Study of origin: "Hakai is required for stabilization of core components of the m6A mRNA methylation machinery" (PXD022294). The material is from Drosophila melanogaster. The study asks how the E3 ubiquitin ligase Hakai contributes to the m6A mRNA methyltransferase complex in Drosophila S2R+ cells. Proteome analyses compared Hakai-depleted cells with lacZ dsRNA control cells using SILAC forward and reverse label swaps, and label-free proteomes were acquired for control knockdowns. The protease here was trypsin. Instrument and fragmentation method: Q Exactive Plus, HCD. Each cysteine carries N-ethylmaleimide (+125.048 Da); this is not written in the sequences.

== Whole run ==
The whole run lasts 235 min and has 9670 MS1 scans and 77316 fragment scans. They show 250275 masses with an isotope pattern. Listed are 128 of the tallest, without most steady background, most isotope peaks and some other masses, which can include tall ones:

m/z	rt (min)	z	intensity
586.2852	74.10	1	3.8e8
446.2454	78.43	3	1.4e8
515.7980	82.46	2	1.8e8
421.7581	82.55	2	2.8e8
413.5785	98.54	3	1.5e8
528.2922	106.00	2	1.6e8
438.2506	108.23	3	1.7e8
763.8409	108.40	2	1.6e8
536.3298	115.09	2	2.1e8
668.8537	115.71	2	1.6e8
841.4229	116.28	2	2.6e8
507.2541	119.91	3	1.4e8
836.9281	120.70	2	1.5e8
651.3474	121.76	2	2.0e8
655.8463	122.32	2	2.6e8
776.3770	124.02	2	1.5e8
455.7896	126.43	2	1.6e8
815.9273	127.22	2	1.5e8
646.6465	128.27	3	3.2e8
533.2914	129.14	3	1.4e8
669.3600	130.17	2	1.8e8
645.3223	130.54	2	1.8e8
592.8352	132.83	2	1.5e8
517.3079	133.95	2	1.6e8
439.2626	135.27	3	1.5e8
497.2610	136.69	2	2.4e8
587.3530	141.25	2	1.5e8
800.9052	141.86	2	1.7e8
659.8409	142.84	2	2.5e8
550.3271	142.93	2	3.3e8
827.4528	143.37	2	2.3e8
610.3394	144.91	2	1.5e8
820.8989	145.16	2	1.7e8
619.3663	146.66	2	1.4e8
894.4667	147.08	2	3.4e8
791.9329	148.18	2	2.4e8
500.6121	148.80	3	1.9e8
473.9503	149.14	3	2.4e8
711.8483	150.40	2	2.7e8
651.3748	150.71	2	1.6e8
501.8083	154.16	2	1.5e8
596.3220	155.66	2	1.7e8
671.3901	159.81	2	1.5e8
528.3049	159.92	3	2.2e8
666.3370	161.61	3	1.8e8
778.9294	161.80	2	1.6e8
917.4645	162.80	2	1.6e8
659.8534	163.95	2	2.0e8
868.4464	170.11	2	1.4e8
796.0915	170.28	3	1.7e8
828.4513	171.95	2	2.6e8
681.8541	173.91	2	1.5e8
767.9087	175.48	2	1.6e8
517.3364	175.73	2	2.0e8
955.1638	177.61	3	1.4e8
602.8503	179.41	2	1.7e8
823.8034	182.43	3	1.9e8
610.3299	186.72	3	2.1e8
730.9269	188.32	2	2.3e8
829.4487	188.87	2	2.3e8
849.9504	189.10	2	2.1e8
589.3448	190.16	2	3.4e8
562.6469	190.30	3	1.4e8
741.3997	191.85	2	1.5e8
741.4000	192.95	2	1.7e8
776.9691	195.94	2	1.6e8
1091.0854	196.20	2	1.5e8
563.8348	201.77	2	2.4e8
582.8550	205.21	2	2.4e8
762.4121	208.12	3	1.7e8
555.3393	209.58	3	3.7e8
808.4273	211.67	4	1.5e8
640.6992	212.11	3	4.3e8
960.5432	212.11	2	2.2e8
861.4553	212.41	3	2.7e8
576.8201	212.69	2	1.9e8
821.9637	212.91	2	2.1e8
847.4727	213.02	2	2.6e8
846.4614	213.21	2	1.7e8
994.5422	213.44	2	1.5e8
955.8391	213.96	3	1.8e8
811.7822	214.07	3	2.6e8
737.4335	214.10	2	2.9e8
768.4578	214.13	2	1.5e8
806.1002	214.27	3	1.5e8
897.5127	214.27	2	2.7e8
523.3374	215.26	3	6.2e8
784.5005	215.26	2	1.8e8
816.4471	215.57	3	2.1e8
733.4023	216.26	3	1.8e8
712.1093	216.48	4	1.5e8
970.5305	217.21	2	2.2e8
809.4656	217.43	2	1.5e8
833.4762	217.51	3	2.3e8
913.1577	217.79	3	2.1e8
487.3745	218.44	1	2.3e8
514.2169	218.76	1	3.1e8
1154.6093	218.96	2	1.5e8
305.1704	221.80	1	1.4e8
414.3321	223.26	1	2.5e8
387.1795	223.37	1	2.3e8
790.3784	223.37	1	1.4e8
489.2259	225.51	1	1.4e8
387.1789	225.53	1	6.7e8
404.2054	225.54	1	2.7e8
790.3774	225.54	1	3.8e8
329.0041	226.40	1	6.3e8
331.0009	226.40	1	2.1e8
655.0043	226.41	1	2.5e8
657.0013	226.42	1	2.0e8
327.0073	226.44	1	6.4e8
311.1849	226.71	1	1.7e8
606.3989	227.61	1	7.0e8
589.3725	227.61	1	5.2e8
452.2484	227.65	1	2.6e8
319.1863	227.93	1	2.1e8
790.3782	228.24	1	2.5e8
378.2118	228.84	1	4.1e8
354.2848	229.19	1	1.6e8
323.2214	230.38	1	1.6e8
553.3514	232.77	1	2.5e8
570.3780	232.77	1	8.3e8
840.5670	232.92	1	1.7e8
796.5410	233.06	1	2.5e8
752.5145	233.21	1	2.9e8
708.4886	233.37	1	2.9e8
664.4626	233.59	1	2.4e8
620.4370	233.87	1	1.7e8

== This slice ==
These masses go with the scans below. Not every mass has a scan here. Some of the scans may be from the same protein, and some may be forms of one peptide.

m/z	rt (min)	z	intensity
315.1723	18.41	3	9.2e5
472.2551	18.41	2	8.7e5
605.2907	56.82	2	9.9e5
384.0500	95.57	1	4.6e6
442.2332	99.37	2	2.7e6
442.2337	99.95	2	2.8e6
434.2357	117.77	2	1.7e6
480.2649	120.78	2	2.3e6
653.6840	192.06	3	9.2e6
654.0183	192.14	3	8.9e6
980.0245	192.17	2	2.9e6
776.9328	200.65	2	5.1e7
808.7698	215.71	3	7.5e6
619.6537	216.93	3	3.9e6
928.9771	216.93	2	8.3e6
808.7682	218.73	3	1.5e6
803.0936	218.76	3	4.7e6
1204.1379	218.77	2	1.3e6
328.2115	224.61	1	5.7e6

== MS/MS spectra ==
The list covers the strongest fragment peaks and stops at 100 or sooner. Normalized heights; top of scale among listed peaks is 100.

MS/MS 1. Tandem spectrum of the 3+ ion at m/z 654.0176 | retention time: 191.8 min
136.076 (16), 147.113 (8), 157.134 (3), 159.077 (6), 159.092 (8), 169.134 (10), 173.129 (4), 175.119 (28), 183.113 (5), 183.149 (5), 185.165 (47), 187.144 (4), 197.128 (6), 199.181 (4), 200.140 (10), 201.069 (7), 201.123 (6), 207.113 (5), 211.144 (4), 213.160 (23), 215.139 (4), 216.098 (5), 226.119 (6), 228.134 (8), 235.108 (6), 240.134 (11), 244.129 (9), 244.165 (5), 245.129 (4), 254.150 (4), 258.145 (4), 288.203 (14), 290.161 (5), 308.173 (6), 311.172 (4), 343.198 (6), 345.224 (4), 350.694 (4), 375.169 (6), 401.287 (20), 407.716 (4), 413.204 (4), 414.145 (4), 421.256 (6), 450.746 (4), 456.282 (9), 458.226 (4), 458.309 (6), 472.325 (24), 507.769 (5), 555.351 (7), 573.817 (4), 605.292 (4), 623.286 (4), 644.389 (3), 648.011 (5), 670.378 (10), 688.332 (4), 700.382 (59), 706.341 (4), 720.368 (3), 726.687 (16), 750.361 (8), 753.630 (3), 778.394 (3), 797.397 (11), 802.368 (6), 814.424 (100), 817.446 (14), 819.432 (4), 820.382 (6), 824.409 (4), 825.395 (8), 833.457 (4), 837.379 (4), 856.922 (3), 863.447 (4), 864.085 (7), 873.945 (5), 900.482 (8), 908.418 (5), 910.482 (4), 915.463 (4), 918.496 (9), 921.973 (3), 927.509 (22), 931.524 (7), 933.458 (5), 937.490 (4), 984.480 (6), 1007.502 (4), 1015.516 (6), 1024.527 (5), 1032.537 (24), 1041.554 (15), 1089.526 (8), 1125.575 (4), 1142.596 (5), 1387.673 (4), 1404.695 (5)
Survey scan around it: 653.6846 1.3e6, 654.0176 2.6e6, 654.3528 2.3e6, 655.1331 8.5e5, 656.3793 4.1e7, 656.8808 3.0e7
Putative peptide: VLDKVDFTNLNCALIR isolated at M+1
Posterior probability: 0.99
What each peak is: y1 175.119, a2 185.165, internal NL-CO 200.140, b2 213.160, internal TN 216.098, internal NL 228.134, internal DK 244.129, y2 288.203, internal DKV 343.198, y5++ 350.694, y3 401.287, y6++ 407.716, internal NCA 414.145, b8-H2O++ 450.746, b4 456.282, internal DKVD 458.226, y4 472.325, b9-H2O++ 507.769, b5 555.351, precursor-NH3+++ 648.011, b6 670.378, y5 700.382, y6-NH3 797.397, y6 814.424, b7 817.446, y14++ 873.945, b8-H2O 900.482, y7-NH3 910.482, b8 918.496, y15-NH3++ 921.973, y7 927.509, b9-NH3 1015.516, y8-NH3 1024.527, b9 1032.537, y8 1041.554, y9-NH3 1125.575, y9 1142.596, y11-NH3 1387.673, y11 1404.695

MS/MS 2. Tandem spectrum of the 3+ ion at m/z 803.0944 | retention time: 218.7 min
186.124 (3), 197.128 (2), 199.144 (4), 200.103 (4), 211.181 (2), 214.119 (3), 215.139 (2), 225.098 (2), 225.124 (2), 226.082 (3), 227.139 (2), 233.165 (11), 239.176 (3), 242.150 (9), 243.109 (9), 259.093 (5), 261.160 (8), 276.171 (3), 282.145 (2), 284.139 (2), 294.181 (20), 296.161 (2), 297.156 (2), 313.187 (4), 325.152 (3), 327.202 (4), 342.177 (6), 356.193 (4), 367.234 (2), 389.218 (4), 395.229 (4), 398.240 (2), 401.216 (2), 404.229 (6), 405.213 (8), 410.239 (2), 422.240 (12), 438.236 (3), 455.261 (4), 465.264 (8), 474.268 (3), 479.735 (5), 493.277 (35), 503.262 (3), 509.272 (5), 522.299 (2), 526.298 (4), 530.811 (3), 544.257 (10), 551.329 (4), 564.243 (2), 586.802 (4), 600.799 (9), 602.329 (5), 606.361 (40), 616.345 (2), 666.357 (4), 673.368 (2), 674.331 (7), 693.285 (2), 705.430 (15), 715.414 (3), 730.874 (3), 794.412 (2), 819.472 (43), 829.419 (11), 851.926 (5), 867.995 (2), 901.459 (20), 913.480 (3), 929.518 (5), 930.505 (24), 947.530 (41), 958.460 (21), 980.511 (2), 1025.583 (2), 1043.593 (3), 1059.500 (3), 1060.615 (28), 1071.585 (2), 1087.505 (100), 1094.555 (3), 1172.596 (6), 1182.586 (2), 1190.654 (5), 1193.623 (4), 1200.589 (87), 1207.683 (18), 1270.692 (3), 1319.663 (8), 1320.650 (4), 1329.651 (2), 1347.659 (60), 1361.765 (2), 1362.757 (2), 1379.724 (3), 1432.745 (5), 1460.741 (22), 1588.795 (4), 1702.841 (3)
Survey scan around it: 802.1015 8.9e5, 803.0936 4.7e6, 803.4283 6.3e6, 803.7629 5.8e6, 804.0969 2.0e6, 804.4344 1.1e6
Putative peptide: [Gln->pyro-Glu]-QAVLRDYEEIFIQNVLAQFK
Posterior probability: 0.99
What each peak is: internal NV-CO 186.124, internal AQ 200.103, internal NV 214.119, internal IF-CO 233.165, internal IQ 242.150, internal QN 243.109, internal EE 259.093, internal IF 261.160, b5++ 276.171, b3 282.145, y2 294.181, internal LAQ 313.187, internal NVL 327.202, internal QNV 342.177, internal IQN 356.193, a4 367.234, internal FIQ 389.218, b4 395.229, internal NVLA 398.240, y3-H2O 404.229, y3-NH3 405.213, y7++ 410.239, y3 422.240, internal IQNV 455.261, y8++ 474.268, b8++ 479.735, y4 493.277, internal FIQN 503.262, y9-NH3++ 522.299, y9++ 530.811, b9++ 544.257, b5 551.329, internal RDYE 564.243, b10++ 600.799, y5 606.361, b6 666.357, b11++ 674.331, y6 705.430, b12++ 730.874, y7 819.472, b7 829.419, b14++ 851.926, b15++ 901.459, y8-NH3 930.505, y8 947.530, b8 958.460, y9-NH3 1043.593, y9 1060.615, b9 1087.505, a10 1172.596, b10-H2O 1182.586, y10-NH3 1190.654, b10 1200.589, y10 1207.683, a11 1319.663, b11-H2O 1329.651, b11 1347.659, a12 1432.745, b12 1460.741, b13 1588.795, b14 1702.841

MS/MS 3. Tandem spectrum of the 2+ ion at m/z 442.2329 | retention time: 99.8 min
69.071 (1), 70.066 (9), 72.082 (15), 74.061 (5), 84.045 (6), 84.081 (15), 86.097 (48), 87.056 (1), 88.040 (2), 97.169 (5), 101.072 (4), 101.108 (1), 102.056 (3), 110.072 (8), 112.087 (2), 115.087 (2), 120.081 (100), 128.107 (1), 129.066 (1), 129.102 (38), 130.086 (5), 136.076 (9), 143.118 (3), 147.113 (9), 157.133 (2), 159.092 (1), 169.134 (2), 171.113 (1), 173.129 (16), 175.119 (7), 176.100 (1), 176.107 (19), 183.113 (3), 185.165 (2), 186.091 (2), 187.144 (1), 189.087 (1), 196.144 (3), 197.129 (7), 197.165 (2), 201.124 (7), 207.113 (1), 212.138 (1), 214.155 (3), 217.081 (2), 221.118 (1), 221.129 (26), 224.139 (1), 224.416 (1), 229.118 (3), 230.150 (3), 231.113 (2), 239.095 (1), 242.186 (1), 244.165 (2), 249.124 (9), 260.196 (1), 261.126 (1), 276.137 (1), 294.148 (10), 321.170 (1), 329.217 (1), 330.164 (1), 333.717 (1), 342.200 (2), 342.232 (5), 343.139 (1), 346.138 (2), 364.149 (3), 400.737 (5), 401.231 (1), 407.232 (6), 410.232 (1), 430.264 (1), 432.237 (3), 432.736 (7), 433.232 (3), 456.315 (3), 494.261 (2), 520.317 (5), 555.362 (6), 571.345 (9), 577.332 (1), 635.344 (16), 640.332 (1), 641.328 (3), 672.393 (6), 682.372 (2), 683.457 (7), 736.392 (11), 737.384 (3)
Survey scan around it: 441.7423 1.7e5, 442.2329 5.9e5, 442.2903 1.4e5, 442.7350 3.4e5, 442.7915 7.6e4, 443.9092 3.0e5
Putative peptide: FTDLLM[Oxidation]K
Posterior probability: 0.99
What each peak is: immonium T 74.061, immonium K-NH3 84.081, immonium L/I 86.097, immonium D 88.040, immonium K 101.108, immonium F 120.081, y1-H2O 129.102, y1-NH3 130.086, y1 147.113, internal TD-CO 189.087, internal DL-CO 201.124, internal TD 217.081, a2 221.129, internal DL 229.118, y2-CH4SO 230.150, b2-H2O 231.113, b2 249.124, internal LM[Oxidation] 261.126, y2-H2O 276.137, y2 294.148, internal TDL 330.164, internal DLL 342.200, b3-H2O 346.138, b3 364.149, y3 407.232, precursor-CH4SO++ 410.232, precursor-H2O++ 433.232, y4-CH4SO 456.315, y4 520.317, y5-CH4SO 571.345, y5 635.344, y6-CH4SO 672.393, y6 736.392

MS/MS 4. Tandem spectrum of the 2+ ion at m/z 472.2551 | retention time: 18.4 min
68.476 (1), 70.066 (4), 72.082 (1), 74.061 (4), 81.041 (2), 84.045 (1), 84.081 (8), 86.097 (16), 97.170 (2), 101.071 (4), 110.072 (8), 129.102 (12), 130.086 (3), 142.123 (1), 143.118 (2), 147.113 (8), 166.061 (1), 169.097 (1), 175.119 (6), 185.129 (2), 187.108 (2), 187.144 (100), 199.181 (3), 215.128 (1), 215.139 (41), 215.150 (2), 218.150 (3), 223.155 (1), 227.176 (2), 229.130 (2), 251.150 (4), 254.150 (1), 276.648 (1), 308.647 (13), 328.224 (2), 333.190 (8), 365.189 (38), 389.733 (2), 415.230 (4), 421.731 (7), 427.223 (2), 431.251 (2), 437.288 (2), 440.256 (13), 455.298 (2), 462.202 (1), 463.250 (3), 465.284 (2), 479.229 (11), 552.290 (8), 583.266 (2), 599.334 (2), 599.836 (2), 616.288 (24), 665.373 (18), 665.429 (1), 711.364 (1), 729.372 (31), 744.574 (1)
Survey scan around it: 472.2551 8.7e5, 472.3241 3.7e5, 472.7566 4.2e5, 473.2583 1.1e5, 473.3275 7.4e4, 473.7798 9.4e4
Putative peptide: TILHNM[Oxidation]AK
Posterior probability: 0.99
What each peak is: a1 74.061, immonium K-NH3 84.081, immonium L/I 86.097, immonium H 110.072, y1-H2O 129.102, y1-NH3 130.086, y1 147.113, a2 187.144, internal IL-CO 199.181, b2 215.139, y2 218.150, internal LH-CO 223.155, internal IL 227.176, internal LH 251.150, y5-CH4SO++ 276.648, y5++ 308.647, b3 328.224, y3 365.189, y7-CH4SO++ 389.733, y4-CH4SO 415.230, y7++ 421.731, a4 437.288, precursor-CH4SO++ 440.256, y4-NH3 462.202, precursor-H2O++ 463.250, b4 465.284, y4 479.229, y5-CH4SO 552.290, y5 616.288, y6-CH4SO 665.373, y6 729.372

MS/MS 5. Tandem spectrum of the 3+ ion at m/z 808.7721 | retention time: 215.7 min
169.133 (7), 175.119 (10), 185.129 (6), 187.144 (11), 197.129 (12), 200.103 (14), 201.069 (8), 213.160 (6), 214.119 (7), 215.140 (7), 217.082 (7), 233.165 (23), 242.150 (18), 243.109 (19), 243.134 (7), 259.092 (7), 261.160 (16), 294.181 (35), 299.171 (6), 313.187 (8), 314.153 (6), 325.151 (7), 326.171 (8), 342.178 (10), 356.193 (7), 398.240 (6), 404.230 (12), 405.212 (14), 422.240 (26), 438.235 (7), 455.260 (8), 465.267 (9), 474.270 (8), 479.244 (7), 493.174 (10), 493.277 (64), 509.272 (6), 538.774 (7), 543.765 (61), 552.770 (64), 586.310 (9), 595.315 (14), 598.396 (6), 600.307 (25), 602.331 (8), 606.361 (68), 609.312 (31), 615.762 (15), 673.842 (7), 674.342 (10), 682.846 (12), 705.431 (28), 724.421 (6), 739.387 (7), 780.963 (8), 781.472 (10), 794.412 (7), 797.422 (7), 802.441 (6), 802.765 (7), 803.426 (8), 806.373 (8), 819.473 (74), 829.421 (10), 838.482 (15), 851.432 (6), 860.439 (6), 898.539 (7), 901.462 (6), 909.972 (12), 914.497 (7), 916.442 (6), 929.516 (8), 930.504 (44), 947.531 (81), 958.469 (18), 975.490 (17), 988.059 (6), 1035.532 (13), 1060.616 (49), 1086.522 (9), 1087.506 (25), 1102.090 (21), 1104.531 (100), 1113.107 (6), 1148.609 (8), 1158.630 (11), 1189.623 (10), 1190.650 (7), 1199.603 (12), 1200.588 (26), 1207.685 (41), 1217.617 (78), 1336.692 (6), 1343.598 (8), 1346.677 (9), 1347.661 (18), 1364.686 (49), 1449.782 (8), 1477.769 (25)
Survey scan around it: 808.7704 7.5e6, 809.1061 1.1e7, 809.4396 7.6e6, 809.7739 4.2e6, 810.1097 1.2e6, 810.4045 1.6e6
Compared with scan 2, the neutral mass is about 17.03 Da heavier. Recurring here: that scan's y4, y5, y6, y7, y8, y8++, y9 and y10. Shifted by that mass, divided by the ion's charge: scan 2's b3 to 299.171, b8 to 975.490, b9 to 1104.531, b9++ to 552.770, b10 to 1217.617.
Putative peptide: QAVLRDYEEIFIQNVLAQFK
Posterior probability: 0.99
What each peak is: internal LA 185.129, b2 200.103, internal VL 213.160, internal NV 214.119, internal EI-CO 215.140, internal IF-CO 233.165, internal IQ 242.150, internal QN 243.109, internal EI 243.134, internal EE 259.092, internal IF 261.160, y2 294.181, b3 299.171, internal LAQ 313.187, internal QNV 342.178, internal IQN 356.193, internal NVLA 398.240, y3-H2O 404.230, y3-NH3 405.212, y3 422.240, internal IQNV 455.260, y8++ 474.270, b8-H2O++ 479.244, y4 493.277, b9-H2O++ 543.765, b9++ 552.770, b10-H2O++ 600.307, y5 606.361, b10++ 609.312, b11-H2O++ 673.842, b11-H2O++ M+1 674.342, b11++ 682.846, y6 705.431, b12++ 739.387, b13-H2O++ 794.412, y7-NH3 802.441, precursor-H2O+++ 802.765, y7 819.473, b7-NH3 829.421, b14-H2O++ 851.432, b14++ 860.439, b15-NH3++ 901.462, b15++ 909.972, y8-NH3 930.504, y8 947.531, b8-NH3 958.469, b8 975.490, y9 1060.616, b9-H2O 1086.522, b9-NH3 1087.506, b9 1104.531, y18++ 1113.107, a10 1189.623, y10-NH3 1190.650, b10-H2O 1199.603, b10-NH3 1200.588, y10 1207.685, b10 1217.617, a11 1336.692, b11-H2O 1346.677, b11-NH3 1347.661, b11 1364.686, a12 1449.782, b12 1477.769

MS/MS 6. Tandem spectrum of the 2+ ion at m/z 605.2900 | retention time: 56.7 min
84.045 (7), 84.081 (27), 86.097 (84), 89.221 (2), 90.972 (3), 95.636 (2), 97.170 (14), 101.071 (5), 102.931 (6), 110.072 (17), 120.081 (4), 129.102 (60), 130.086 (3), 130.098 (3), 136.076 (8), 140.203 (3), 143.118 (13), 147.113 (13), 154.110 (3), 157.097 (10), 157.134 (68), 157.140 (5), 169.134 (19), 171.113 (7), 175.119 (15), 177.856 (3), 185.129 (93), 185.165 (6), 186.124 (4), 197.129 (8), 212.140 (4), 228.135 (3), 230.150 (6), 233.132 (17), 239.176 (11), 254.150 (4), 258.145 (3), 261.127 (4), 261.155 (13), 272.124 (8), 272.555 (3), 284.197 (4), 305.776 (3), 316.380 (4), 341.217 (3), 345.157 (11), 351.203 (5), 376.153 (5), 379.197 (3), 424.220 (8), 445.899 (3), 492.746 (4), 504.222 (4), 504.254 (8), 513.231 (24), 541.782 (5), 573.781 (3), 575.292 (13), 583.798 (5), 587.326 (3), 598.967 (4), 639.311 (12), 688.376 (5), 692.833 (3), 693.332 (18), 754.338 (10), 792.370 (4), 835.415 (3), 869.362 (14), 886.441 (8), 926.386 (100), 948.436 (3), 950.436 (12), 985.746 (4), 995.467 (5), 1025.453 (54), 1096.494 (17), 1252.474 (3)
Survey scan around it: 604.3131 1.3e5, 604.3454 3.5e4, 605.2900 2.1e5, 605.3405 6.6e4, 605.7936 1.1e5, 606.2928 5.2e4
Putative peptide: LAVGDDSQYNK
Posterior probability: 0.99
What each peak is: immonium Q-NH3 84.045, immonium K-NH3 84.081, immonium L/I 86.097, immonium Q 101.071, y1-H2O 129.102, y1-NH3 130.086, immonium Y 136.076, internal AV-CO 143.118, y1 147.113, internal VG 157.097, a2 157.134, internal AV 171.113, b2 185.129, internal AVG 228.135, y2 261.155, internal VGD 272.124, b3 284.197, b4 341.217, y3 424.220, y9-H2O++ 504.222, y9++ 513.231, y5 639.311, y6 754.338, y7 869.362, y8 926.386, y9 1025.453, y10 1096.494
Probable co-eluting peptide: M[Oxidation]IDM[Oxidation]LAANSGR [z=2] - y1 175.119, b2 261.127, b3 376.153, y5 504.254, y6 575.292, y7 688.376, y8 835.415, y9 950.436

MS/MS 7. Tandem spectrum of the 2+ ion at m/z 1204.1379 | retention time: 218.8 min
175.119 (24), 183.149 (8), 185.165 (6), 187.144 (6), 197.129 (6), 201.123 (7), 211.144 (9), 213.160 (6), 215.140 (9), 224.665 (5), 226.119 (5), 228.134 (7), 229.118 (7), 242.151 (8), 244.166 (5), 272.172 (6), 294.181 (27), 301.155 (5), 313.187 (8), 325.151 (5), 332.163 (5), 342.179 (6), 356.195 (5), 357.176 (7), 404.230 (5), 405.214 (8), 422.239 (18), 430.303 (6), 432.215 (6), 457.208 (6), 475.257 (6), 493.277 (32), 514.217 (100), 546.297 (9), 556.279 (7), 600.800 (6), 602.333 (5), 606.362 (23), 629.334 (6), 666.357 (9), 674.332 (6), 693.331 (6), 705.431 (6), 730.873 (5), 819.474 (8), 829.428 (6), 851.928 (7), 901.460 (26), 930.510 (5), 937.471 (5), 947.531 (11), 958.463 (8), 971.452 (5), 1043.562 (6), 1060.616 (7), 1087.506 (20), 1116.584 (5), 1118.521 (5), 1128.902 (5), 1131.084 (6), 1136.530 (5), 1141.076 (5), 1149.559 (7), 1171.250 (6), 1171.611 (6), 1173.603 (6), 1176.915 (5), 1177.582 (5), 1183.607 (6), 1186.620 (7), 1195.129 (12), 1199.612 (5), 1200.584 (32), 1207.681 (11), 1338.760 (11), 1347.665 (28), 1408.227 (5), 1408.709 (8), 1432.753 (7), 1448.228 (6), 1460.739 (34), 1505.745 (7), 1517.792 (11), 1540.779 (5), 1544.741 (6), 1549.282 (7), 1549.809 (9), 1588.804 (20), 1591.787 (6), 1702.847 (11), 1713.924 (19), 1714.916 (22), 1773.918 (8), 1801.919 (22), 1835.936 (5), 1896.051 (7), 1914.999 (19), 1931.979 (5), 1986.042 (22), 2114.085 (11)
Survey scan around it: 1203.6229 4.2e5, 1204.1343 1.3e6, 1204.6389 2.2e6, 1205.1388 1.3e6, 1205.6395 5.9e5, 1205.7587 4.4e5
The same neutral mass as scan 2, in a different charge state and at about the same time. Recurring here: that scan's y3, y4, y5, y6, y7, y8, y9 and y10.
Putative peptide: [Gln->pyro-Glu]-QAVLRDYEEIFIQNVLAQFK
Posterior probability: 0.99
What each peak is: internal VL-CO 185.165, internal VL 213.160, internal IQ 242.151, y2 294.181, internal LAQ 313.187, internal QNV 342.179, internal IQN 356.195, y3-H2O 404.230, y3-NH3 405.214, y3 422.239, y4 493.277, b10++ 600.800, y5 606.362, b6 666.357, b11++ 674.332, y6 705.431, b12++ 730.873, y7 819.474, b7 829.428, b14++ 851.928, b15++ 901.460, y8-NH3 930.510, y8 947.531, b8 958.463, y9 1060.616, b9 1087.506, b19++ 1131.084, precursor-H2O++ 1195.129, b10 1200.584, y10 1207.681, b11 1347.665, a12 1432.753, b12 1460.739, b13 1588.804, b14 1702.847, a15 1773.918, b15 1801.919, b16 1914.999, b17 1986.042, b18 2114.085

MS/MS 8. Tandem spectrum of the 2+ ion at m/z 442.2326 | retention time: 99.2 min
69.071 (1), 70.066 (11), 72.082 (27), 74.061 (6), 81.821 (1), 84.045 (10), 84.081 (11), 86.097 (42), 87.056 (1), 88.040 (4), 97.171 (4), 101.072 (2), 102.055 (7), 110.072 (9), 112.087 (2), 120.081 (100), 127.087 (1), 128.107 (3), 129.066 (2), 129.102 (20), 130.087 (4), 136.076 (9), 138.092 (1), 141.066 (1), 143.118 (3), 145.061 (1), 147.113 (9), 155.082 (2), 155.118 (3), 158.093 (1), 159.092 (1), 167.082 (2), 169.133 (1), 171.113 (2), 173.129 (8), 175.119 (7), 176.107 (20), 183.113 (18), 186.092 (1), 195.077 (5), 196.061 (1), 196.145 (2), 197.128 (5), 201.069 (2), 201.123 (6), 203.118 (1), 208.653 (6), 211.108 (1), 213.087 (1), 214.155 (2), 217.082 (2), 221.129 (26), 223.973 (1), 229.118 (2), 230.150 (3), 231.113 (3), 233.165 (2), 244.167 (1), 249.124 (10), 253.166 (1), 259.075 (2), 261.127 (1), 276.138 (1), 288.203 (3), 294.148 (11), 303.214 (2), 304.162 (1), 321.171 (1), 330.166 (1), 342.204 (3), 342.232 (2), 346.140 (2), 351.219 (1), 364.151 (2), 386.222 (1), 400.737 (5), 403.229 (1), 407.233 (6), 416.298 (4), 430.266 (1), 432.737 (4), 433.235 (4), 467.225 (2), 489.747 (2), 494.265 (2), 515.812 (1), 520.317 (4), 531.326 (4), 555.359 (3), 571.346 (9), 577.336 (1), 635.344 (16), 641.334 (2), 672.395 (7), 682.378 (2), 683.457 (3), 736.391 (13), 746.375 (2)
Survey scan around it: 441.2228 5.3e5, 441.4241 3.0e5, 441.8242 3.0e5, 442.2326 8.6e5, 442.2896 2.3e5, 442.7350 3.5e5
Same precursor as scan 3. Shared peaks include that scan's b2, b3, y1, y2, y3, y4, y5 and y6.
Putative peptide: FTDLLM[Oxidation]K
Posterior probability: 0.99
What each peak is: immonium T 74.061, immonium K-NH3 84.081, immonium L/I 86.097, immonium D 88.040, immonium F 120.081, y1-H2O 129.102, y1-NH3 130.087, y1 147.113, internal DL-CO 201.123, internal TD 217.082, a2 221.129, internal DL 229.118, y2-CH4SO 230.150, b2-H2O 231.113, b2 249.124, internal LM[Oxidation] 261.127, y2-H2O 276.138, y2 294.148, internal TDL 330.166, internal DLL 342.204, b3-H2O 346.140, b3 364.151, y3 407.233, y4 520.317, y5-CH4SO 571.346, y5 635.344, y6-CH4SO 672.395, y6 736.391

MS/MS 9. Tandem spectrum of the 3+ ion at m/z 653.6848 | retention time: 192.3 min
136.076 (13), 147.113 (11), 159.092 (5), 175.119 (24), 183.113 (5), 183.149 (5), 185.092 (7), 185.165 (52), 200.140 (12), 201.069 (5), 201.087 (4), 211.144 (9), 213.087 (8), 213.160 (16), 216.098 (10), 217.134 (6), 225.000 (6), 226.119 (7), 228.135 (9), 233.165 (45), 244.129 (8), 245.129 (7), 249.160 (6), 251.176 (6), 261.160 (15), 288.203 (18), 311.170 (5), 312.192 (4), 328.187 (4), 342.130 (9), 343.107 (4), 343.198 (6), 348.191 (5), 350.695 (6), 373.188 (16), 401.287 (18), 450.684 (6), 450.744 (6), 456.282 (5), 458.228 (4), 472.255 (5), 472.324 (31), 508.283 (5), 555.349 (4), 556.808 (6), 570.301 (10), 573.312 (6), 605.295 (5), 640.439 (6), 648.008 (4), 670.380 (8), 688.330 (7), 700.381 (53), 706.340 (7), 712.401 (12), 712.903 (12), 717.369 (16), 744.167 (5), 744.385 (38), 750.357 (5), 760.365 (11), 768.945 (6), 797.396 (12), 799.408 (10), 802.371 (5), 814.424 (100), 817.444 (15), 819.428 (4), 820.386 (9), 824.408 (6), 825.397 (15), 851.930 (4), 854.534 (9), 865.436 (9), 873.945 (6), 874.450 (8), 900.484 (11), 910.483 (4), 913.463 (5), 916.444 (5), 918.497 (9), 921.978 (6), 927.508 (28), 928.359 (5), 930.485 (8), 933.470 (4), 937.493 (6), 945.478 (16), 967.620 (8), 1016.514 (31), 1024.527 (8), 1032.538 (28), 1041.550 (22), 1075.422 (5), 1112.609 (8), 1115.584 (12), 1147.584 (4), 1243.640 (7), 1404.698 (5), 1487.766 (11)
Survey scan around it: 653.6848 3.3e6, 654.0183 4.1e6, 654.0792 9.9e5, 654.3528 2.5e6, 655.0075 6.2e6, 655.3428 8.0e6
Putative peptide: VLDKVDFTNLNCALIR
Posterior probability: 0.99
What each peak is: y1 175.119, a2 185.165, internal NL-CO 200.140, b2 213.160, internal TN 216.098, internal NL 228.135, internal DK 244.129, y2 288.203, b3 328.187, internal NC 343.107, internal DKV 343.198, y5++ 350.695, y3 401.287, b8-H2O++ 450.744, b4 456.282, y4 472.324, b5 555.349, b10++ 573.312, precursor-NH3+++ 648.008, b6 670.380, y5 700.381, y6-NH3 797.396, y6 814.424, b7 817.444, y14-NH3++ 865.436, y14++ 873.945, y14++ M+1 874.450, b8-H2O 900.484, y7-NH3 910.483, b8 918.497, y15-NH3++ 921.978, y7 927.508, y15++ 930.485, y8-NH3 1024.527, b9 1032.538, y8 1041.550, y11 1404.698

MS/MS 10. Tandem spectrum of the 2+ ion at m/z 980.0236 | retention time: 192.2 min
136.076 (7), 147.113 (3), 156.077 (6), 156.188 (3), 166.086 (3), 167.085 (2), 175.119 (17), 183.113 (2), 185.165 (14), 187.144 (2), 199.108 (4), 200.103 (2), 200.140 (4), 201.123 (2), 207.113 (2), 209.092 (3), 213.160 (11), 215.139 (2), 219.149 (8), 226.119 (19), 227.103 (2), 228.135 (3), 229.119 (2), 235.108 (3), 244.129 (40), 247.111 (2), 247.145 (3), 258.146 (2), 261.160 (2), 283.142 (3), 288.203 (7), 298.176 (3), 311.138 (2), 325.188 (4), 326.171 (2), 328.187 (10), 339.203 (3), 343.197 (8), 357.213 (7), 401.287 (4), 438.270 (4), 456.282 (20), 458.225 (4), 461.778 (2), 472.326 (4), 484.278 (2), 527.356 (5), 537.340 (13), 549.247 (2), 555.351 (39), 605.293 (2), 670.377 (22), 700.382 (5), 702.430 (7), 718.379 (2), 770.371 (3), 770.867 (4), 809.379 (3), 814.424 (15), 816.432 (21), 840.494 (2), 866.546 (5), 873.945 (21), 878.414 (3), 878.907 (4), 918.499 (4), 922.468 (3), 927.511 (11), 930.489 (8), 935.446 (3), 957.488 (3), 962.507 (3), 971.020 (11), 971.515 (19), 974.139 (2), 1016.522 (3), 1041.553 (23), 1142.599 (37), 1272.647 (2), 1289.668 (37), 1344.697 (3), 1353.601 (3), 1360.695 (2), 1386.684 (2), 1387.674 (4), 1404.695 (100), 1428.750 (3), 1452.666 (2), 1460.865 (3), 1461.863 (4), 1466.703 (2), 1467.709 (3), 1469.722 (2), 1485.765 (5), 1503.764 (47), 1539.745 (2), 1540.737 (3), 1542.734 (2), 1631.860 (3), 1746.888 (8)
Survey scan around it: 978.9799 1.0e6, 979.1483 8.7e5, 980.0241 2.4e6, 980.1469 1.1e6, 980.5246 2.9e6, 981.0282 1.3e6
The same neutral mass as scan 9, at another charge and at about the same time. The peaks in common include that scan's y4, y5, y6, y7, y8, y11, y14++ and y15++.
Putative peptide: VLDKVDFTNLNCALIR
Posterior probability: 0.99
What each peak is: y1 175.119, a2 185.165, internal NL-CO 200.140, internal LD-CO 201.123, b2 213.160, internal NL 228.135, internal LD 229.119, internal DK 244.129, y2 288.203, b3 328.187, internal DKV 343.197, internal LDK 357.213, y3 401.287, b4-H2O 438.270, b4 456.282, internal DKVD 458.225, y4 472.326, a5 527.356, b5-H2O 537.340, b5 555.351, b6 670.377, y5 700.382, y6 814.424, y13++ 816.432, y14++ 873.945, b8 918.499, y7 927.511, y15++ 930.489, precursor-H2O++ 971.020, precursor-NH3++ 971.515, y8 1041.553, y9 1142.599, y10-NH3 1272.647, y10 1289.668, y11-H2O 1386.684, y11-NH3 1387.674, y11 1404.695, b12-H2O 1469.722, y12-H2O 1485.765, y12 1503.764, b13-H2O 1540.737, y13 1631.860, y14 1746.888

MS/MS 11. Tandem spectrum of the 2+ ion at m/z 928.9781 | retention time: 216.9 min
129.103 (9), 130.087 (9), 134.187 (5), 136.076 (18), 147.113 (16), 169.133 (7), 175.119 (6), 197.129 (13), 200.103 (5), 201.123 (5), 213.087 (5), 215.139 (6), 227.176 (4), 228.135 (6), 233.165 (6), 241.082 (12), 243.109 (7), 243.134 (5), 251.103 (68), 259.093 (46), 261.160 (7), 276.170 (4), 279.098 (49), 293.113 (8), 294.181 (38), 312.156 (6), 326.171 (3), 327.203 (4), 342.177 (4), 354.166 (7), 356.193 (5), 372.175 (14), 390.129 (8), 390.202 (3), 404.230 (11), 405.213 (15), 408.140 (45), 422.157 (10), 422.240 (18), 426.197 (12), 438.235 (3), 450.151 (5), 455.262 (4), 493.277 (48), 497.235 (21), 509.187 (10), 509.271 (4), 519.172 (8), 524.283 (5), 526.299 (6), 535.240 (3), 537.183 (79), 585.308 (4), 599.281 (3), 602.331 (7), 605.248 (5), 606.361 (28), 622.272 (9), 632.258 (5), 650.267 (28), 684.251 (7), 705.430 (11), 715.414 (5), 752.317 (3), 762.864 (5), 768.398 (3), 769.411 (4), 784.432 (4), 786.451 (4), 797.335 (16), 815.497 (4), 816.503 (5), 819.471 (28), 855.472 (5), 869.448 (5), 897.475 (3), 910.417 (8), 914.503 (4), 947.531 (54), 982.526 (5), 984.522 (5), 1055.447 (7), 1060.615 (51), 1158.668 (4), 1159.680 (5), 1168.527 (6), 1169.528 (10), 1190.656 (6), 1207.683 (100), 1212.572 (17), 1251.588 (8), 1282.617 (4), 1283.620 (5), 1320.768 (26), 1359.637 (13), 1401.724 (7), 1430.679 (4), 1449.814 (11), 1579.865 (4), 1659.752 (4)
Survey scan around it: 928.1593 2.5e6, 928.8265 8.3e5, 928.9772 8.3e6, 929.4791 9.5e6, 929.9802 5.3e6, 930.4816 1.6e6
Against scan 5, this peptide measures about 567.35 Da lighter. The peaks in common include scan 5's y3, y4, y5, y6, y7, y8, y9 and y10. Shifted by that mass: that scan's b8 to 408.140 (b3 here), b9 to 537.183 (b4 here), b10 to 650.267 (b5 here), b11 to 797.335 (b6 here), b12 to 910.417 (b7 here).
Putative peptide: DYEEIFIQNVLAQFK
Posterior probability: 0.99
What each peak is: y1-H2O 129.103, y1-NH3 130.087, immonium Y 136.076, y1 147.113, internal AQ 200.103, internal EI-CO 215.139, internal IF-CO 233.165, internal EE-H2O 241.082, internal QN 243.109, internal EI 243.134, a2 251.103, internal EE 259.093, internal IF 261.160, y2-H2O 276.170, b2 279.098, internal YE 293.113, y2 294.181, internal NVL 327.203, internal QNV 342.177, internal EEI-H2O 354.166, internal IQN 356.193, internal EEI 372.175, b3-H2O 390.129, internal EIF 390.202, y3-H2O 404.230, y3-NH3 405.213, b3 408.140, internal YEE 422.157, y3 422.240, internal IQNV 455.262, y4 493.277, a4 509.187, b4-H2O 519.172, internal YEEI 535.240, b4 537.183, y5 606.361, a5 622.272, b5-H2O 632.258, b5 650.267, y6 705.430, b6 797.335, y7 819.471, b7 910.417, y8 947.531, y9 1060.615, y10-NH3 1190.656, y10 1207.683, b10 1251.588, y11 1320.768, y12 1449.814

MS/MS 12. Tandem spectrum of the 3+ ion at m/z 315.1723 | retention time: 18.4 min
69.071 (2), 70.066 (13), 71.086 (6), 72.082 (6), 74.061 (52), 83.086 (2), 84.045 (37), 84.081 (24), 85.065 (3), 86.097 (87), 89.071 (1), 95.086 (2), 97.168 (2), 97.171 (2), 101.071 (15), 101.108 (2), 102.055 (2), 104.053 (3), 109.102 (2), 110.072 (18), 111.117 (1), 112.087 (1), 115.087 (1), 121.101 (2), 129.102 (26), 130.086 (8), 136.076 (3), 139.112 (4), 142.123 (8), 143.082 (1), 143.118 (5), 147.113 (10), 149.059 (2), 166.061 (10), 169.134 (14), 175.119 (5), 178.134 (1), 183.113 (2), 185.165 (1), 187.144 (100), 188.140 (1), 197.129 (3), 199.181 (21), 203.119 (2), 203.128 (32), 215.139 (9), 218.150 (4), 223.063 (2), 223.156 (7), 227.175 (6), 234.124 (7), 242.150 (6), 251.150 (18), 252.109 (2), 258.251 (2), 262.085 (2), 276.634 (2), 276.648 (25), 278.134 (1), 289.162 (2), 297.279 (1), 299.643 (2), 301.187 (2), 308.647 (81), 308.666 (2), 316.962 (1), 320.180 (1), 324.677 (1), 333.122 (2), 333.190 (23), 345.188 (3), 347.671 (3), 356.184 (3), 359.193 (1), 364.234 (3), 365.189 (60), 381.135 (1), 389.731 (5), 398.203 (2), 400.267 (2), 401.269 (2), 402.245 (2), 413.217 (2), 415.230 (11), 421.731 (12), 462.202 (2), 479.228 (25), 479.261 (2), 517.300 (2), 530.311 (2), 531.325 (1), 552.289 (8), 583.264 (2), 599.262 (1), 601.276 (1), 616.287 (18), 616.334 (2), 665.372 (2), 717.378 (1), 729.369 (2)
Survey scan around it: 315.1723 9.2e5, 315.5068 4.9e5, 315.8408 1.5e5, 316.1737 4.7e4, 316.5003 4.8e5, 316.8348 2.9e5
The same neutral mass as scan 4, in a different charge state and at about the same time. The peaks in common include scan 4's y1, y2, y3, y4, y5, y5++, y6 and y7++.
Putative peptide: TILHNM[Oxidation]AK
Posterior probability: 0.99
What each peak is: y1++ 74.061, immonium K-NH3 84.081, immonium L/I 86.097, immonium K 101.108, immonium M 104.053, immonium H 110.072, y1-H2O 129.102, y1-NH3 130.086, y1 147.113, a2 187.144, b2-H2O 197.129, internal IL-CO 199.181, b2 215.139, y2 218.150, internal LH-CO 223.156, internal IL 227.175, internal LH 251.150, internal HN 252.109, internal NM[Oxidation] 262.085, y5-CH4SO++ 276.648, y3-CH4SO 301.187, y5++ 308.647, internal NM[Oxidation]A 333.122, internal ILH 364.234, y3 365.189, y7-CH4SO++ 389.731, y7-NH3++ 413.217, y4-CH4SO 415.230, y7++ 421.731, y4-NH3 462.202, y4 479.228, y5-CH4SO 552.289, y5-NH3 599.262, y5 616.287, y6-CH4SO 665.372, y6 729.369

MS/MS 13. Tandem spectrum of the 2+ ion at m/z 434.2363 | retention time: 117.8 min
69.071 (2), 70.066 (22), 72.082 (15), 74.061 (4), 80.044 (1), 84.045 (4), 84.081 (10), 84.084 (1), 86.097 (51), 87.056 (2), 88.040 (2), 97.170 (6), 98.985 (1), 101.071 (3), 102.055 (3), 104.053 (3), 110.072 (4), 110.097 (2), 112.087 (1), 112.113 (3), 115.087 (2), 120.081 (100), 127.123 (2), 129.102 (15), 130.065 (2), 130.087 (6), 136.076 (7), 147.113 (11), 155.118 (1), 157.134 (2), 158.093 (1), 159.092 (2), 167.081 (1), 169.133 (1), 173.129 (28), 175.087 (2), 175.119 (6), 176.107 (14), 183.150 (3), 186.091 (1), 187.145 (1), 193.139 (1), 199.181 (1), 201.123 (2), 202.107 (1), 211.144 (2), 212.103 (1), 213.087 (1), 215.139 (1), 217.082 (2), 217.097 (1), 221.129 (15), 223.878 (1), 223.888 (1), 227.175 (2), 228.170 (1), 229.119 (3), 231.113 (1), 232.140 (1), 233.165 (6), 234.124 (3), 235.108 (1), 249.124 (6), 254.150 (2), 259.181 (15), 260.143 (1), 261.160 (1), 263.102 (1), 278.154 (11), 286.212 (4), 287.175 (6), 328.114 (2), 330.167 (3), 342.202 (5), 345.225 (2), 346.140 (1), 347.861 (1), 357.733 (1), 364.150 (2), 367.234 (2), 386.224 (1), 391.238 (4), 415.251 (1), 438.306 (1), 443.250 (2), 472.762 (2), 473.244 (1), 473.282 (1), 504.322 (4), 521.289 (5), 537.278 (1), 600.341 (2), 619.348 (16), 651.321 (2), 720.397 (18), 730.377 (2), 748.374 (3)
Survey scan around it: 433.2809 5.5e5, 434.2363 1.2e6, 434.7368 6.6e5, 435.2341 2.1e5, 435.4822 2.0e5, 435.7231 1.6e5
Relative to scan 8, the neutral mass is about 15.99 Da lighter. Recurring here: that scan's b2, b3 and y1. Moved by the same mass: that scan's y2 to 278.154, y3 to 391.238, y4 to 504.322, y5 to 619.348, y6 to 720.397.
Putative peptide: FTDLLMK
Posterior probability: 0.99
What each peak is: immonium T 74.061, immonium K-NH3 84.081, immonium L/I 86.097, immonium D 88.040, immonium M 104.053, immonium F 120.081, y1-H2O 129.102, y1-NH3 130.087, y1 147.113, internal LL-CO 199.181, internal DL-CO 201.123, internal TD 217.082, a2 221.129, internal LL 227.175, internal DL 229.119, b2-H2O 231.113, b2 249.124, y2-H2O 260.143, y2 278.154, internal TDL 330.167, internal DLL 342.202, b3-H2O 346.140, b3 364.150, y3 391.238, internal TDLL 443.250, internal DLLM 473.244, y4 504.322, y5 619.348, y6 720.397

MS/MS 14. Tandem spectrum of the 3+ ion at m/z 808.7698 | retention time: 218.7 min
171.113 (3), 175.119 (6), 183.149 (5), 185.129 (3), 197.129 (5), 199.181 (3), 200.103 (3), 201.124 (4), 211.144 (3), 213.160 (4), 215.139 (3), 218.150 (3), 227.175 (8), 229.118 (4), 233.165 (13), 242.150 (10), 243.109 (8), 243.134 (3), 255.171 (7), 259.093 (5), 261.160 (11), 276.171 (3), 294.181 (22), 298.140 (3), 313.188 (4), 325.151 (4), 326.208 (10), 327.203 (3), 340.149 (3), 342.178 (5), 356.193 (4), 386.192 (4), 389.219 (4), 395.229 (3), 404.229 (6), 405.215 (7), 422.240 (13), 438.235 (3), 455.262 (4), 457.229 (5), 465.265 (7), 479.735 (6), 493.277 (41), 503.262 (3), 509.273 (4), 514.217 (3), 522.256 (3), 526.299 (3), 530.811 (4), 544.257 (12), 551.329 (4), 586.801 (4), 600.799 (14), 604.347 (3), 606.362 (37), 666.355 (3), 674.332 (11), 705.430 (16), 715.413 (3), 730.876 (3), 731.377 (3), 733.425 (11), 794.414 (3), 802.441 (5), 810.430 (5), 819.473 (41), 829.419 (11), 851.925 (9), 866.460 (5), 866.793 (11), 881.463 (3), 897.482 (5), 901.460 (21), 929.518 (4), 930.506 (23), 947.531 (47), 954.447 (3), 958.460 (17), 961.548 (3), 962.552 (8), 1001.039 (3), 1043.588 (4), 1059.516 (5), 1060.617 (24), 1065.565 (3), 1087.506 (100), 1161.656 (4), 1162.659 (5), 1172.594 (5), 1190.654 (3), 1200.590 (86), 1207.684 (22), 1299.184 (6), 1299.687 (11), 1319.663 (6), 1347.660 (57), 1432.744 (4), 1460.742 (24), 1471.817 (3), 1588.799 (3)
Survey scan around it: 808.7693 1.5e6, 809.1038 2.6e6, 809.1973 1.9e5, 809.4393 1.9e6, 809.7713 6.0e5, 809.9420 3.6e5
The same precursor as scan 5, but 3 min later. Recurring here: scan 5's y3, y4, y5, y6, y7, y8, y9 and y10.
Putative peptide: QAVLRDYEEIFIQNVLAQFK
Posterior probability: 0.99
What each peak is: internal AV 171.113, internal LA 185.129, b2 200.103, internal VL 213.160, internal EI-CO 215.139, internal IF-CO 233.165, internal IQ 242.150, internal QN 243.109, internal EI 243.134, internal EE 259.093, internal IF 261.160, b5-NH3++ 276.171, y2 294.181, internal LAQ 313.188, internal NVL 327.203, internal QNV 342.178, internal IQN 356.193, internal FIQ 389.219, b4-NH3 395.229, y3-H2O 404.229, y3-NH3 405.215, y3 422.240, internal IQNV 455.262, b8-NH3++ 479.735, y4 493.277, internal FIQN 503.262, y9++ 530.811, b9-NH3++ 544.257, b5-NH3 551.329, b10-NH3++ 600.799, y10++ 604.347, y5 606.362, b6-NH3 666.355, b11-NH3++ 674.332, y6 705.430, b12-NH3++ 730.876, b12-NH3++ M+1 731.377, b13-H2O++ 794.414, y7-NH3 802.441, y7 819.473, b7-NH3 829.419, b14-NH3++ 851.925, b15-NH3++ 901.460, y8-NH3 930.506, y8 947.531, b8-NH3 958.460, y9-NH3 1043.588, y9 1060.617, b9-NH3 1087.506, y10-NH3 1190.654, b10-NH3 1200.590, y10 1207.684, b11-NH3 1347.660, b12-NH3 1460.742, b13-NH3 1588.799

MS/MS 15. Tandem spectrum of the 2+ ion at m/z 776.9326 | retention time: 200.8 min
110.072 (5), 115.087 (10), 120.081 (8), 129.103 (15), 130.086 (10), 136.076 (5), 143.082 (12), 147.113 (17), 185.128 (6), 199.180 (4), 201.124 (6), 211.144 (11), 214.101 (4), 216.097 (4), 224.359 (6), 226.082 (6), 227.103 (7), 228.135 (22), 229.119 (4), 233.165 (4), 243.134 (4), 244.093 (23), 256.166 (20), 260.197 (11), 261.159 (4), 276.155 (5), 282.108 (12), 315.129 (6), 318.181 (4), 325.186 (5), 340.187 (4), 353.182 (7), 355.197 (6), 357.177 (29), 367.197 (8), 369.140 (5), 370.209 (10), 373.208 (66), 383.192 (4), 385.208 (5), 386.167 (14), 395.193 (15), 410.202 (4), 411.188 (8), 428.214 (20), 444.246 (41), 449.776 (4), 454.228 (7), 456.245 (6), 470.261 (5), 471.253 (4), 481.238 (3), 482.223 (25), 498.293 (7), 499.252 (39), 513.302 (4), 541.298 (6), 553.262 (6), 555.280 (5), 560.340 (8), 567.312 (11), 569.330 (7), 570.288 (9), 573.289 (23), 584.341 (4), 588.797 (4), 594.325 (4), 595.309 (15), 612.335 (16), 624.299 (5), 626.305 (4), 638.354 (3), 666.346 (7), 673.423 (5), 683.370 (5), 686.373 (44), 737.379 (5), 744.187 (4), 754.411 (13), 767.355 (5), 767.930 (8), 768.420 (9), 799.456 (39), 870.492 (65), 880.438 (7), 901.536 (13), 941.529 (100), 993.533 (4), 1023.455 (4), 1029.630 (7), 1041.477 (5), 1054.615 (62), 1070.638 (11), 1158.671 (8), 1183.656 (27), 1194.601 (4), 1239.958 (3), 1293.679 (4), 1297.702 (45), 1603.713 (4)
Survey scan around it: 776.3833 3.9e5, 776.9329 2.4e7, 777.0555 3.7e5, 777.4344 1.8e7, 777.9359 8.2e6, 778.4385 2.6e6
Putative peptide: AAINELAAIIEAPEK
Posterior probability: 0.99
What each peak is: a2 115.087, y1-H2O 129.103, y1-NH3 130.086, b2 143.082, y1 147.113, internal AI 185.128, internal NE-CO 216.097, internal NE-H2O 226.082, internal PE 227.103, internal IN 228.135, internal EL 243.134, internal NE 244.093, b3 256.166, y2 276.155, b4-NH3 353.182, y3-H2O 355.197, internal INE 357.177, b4 370.209, y3 373.208, internal ELAA 385.208, internal AINE 428.214, y4 444.246, internal INEL 470.261, a5 471.253, b5-H2O 481.238, b5-NH3 482.223, b5 499.252, y5-H2O 555.280, y5 573.289, a6 584.341, b6-H2O 594.325, b6-NH3 595.309, b6 612.335, b7-NH3 666.346, b7 683.370, y6 686.373, b8-NH3 737.379, b8 754.411, precursor-H2O++ 767.930, precursor-NH3++ 768.420, y7 799.456, y8 870.492, y9 941.529, y10 1054.615, y11 1183.656, y12 1297.702

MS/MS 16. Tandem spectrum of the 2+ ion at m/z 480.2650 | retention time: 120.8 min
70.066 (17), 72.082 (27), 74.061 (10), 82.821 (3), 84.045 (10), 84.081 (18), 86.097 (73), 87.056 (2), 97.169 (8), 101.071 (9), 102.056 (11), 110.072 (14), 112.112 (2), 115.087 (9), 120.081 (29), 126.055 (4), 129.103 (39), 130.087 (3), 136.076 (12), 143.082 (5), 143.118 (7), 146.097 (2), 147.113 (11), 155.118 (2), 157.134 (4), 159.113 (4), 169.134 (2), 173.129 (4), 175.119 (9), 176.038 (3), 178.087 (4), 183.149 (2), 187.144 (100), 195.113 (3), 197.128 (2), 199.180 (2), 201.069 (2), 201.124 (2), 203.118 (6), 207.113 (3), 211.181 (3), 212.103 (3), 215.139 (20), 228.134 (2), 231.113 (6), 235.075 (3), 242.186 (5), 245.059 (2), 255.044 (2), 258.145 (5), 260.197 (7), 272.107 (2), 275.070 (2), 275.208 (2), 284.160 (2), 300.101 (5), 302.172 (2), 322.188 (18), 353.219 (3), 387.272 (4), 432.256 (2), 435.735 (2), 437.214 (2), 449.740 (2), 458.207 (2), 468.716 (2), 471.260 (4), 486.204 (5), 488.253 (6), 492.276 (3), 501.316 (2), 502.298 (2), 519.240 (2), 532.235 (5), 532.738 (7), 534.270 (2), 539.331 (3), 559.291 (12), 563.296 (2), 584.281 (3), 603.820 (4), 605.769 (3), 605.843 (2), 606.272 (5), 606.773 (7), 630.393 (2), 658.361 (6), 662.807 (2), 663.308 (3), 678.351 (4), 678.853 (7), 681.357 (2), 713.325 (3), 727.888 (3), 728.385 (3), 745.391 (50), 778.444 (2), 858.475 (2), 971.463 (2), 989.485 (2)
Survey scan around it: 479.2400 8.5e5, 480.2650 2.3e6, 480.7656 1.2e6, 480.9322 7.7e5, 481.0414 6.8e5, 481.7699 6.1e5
Putative peptide: TLSVACIK
Posterior probability: 0.99
What each peak is: immonium V 72.082, a1 74.061, immonium K-NH3 84.081, immonium L/I 86.097, y1-H2O 129.103, y1-NH3 130.087, y1 147.113, internal LS-CO 173.129, a2 187.144, b2-H2O 197.128, internal LS 201.124, b2 215.139, y2-H2O 242.186, internal SVA 258.145, y2 260.197, internal AC-CO 272.107, b3-H2O 284.160, internal AC 300.101, b3 302.172, precursor-H2O++ 471.260, internal SVAC 486.204, y3 488.253, y4 559.291, y5 658.361, y6 745.391, y7 858.475

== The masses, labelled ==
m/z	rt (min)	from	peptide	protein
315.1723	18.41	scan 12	TILHNM[Oxidation]AK	msps
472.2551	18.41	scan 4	TILHNM[Oxidation]AK	msps
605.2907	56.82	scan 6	LAVGDDSQYNK	msps
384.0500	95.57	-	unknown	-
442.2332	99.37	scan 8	FTDLLM[Oxidation]K	msps
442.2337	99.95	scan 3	FTDLLM[Oxidation]K	msps
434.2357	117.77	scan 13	FTDLLMK	msps
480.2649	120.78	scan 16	TLSVACIK	msps
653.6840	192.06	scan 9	VLDKVDFTNLNCALIR	msps
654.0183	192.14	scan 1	VLDKVDFTNLNCALIR isolated at M+1	msps
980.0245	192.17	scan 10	VLDKVDFTNLNCALIR	msps
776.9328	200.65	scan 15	AAINELAAIIEAPEK	msps
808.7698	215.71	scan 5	QAVLRDYEEIFIQNVLAQFK	msps
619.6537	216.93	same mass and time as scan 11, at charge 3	DYEEIFIQNVLAQFK	msps
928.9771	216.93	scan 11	DYEEIFIQNVLAQFK	msps
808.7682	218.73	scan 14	QAVLRDYEEIFIQNVLAQFK	msps
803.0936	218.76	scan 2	[Gln->pyro-Glu]-QAVLRDYEEIFIQNVLAQFK	msps
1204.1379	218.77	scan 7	[Gln->pyro-Glu]-QAVLRDYEEIFIQNVLAQFK	msps
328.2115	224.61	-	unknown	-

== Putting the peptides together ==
- Scans 1, 2, 3, 4, 5, 6, 7, 8, 9, 10, 11, 12, 13, 14, 15 and 16: 8 peptides of Protein mini spindles (msps, Q9VEZ3). These scans cover residues 1618-1652, 1685-1692, 1707-1717, 1726-1741, 1755-1761 and 1812-1819 of its 2042 residues.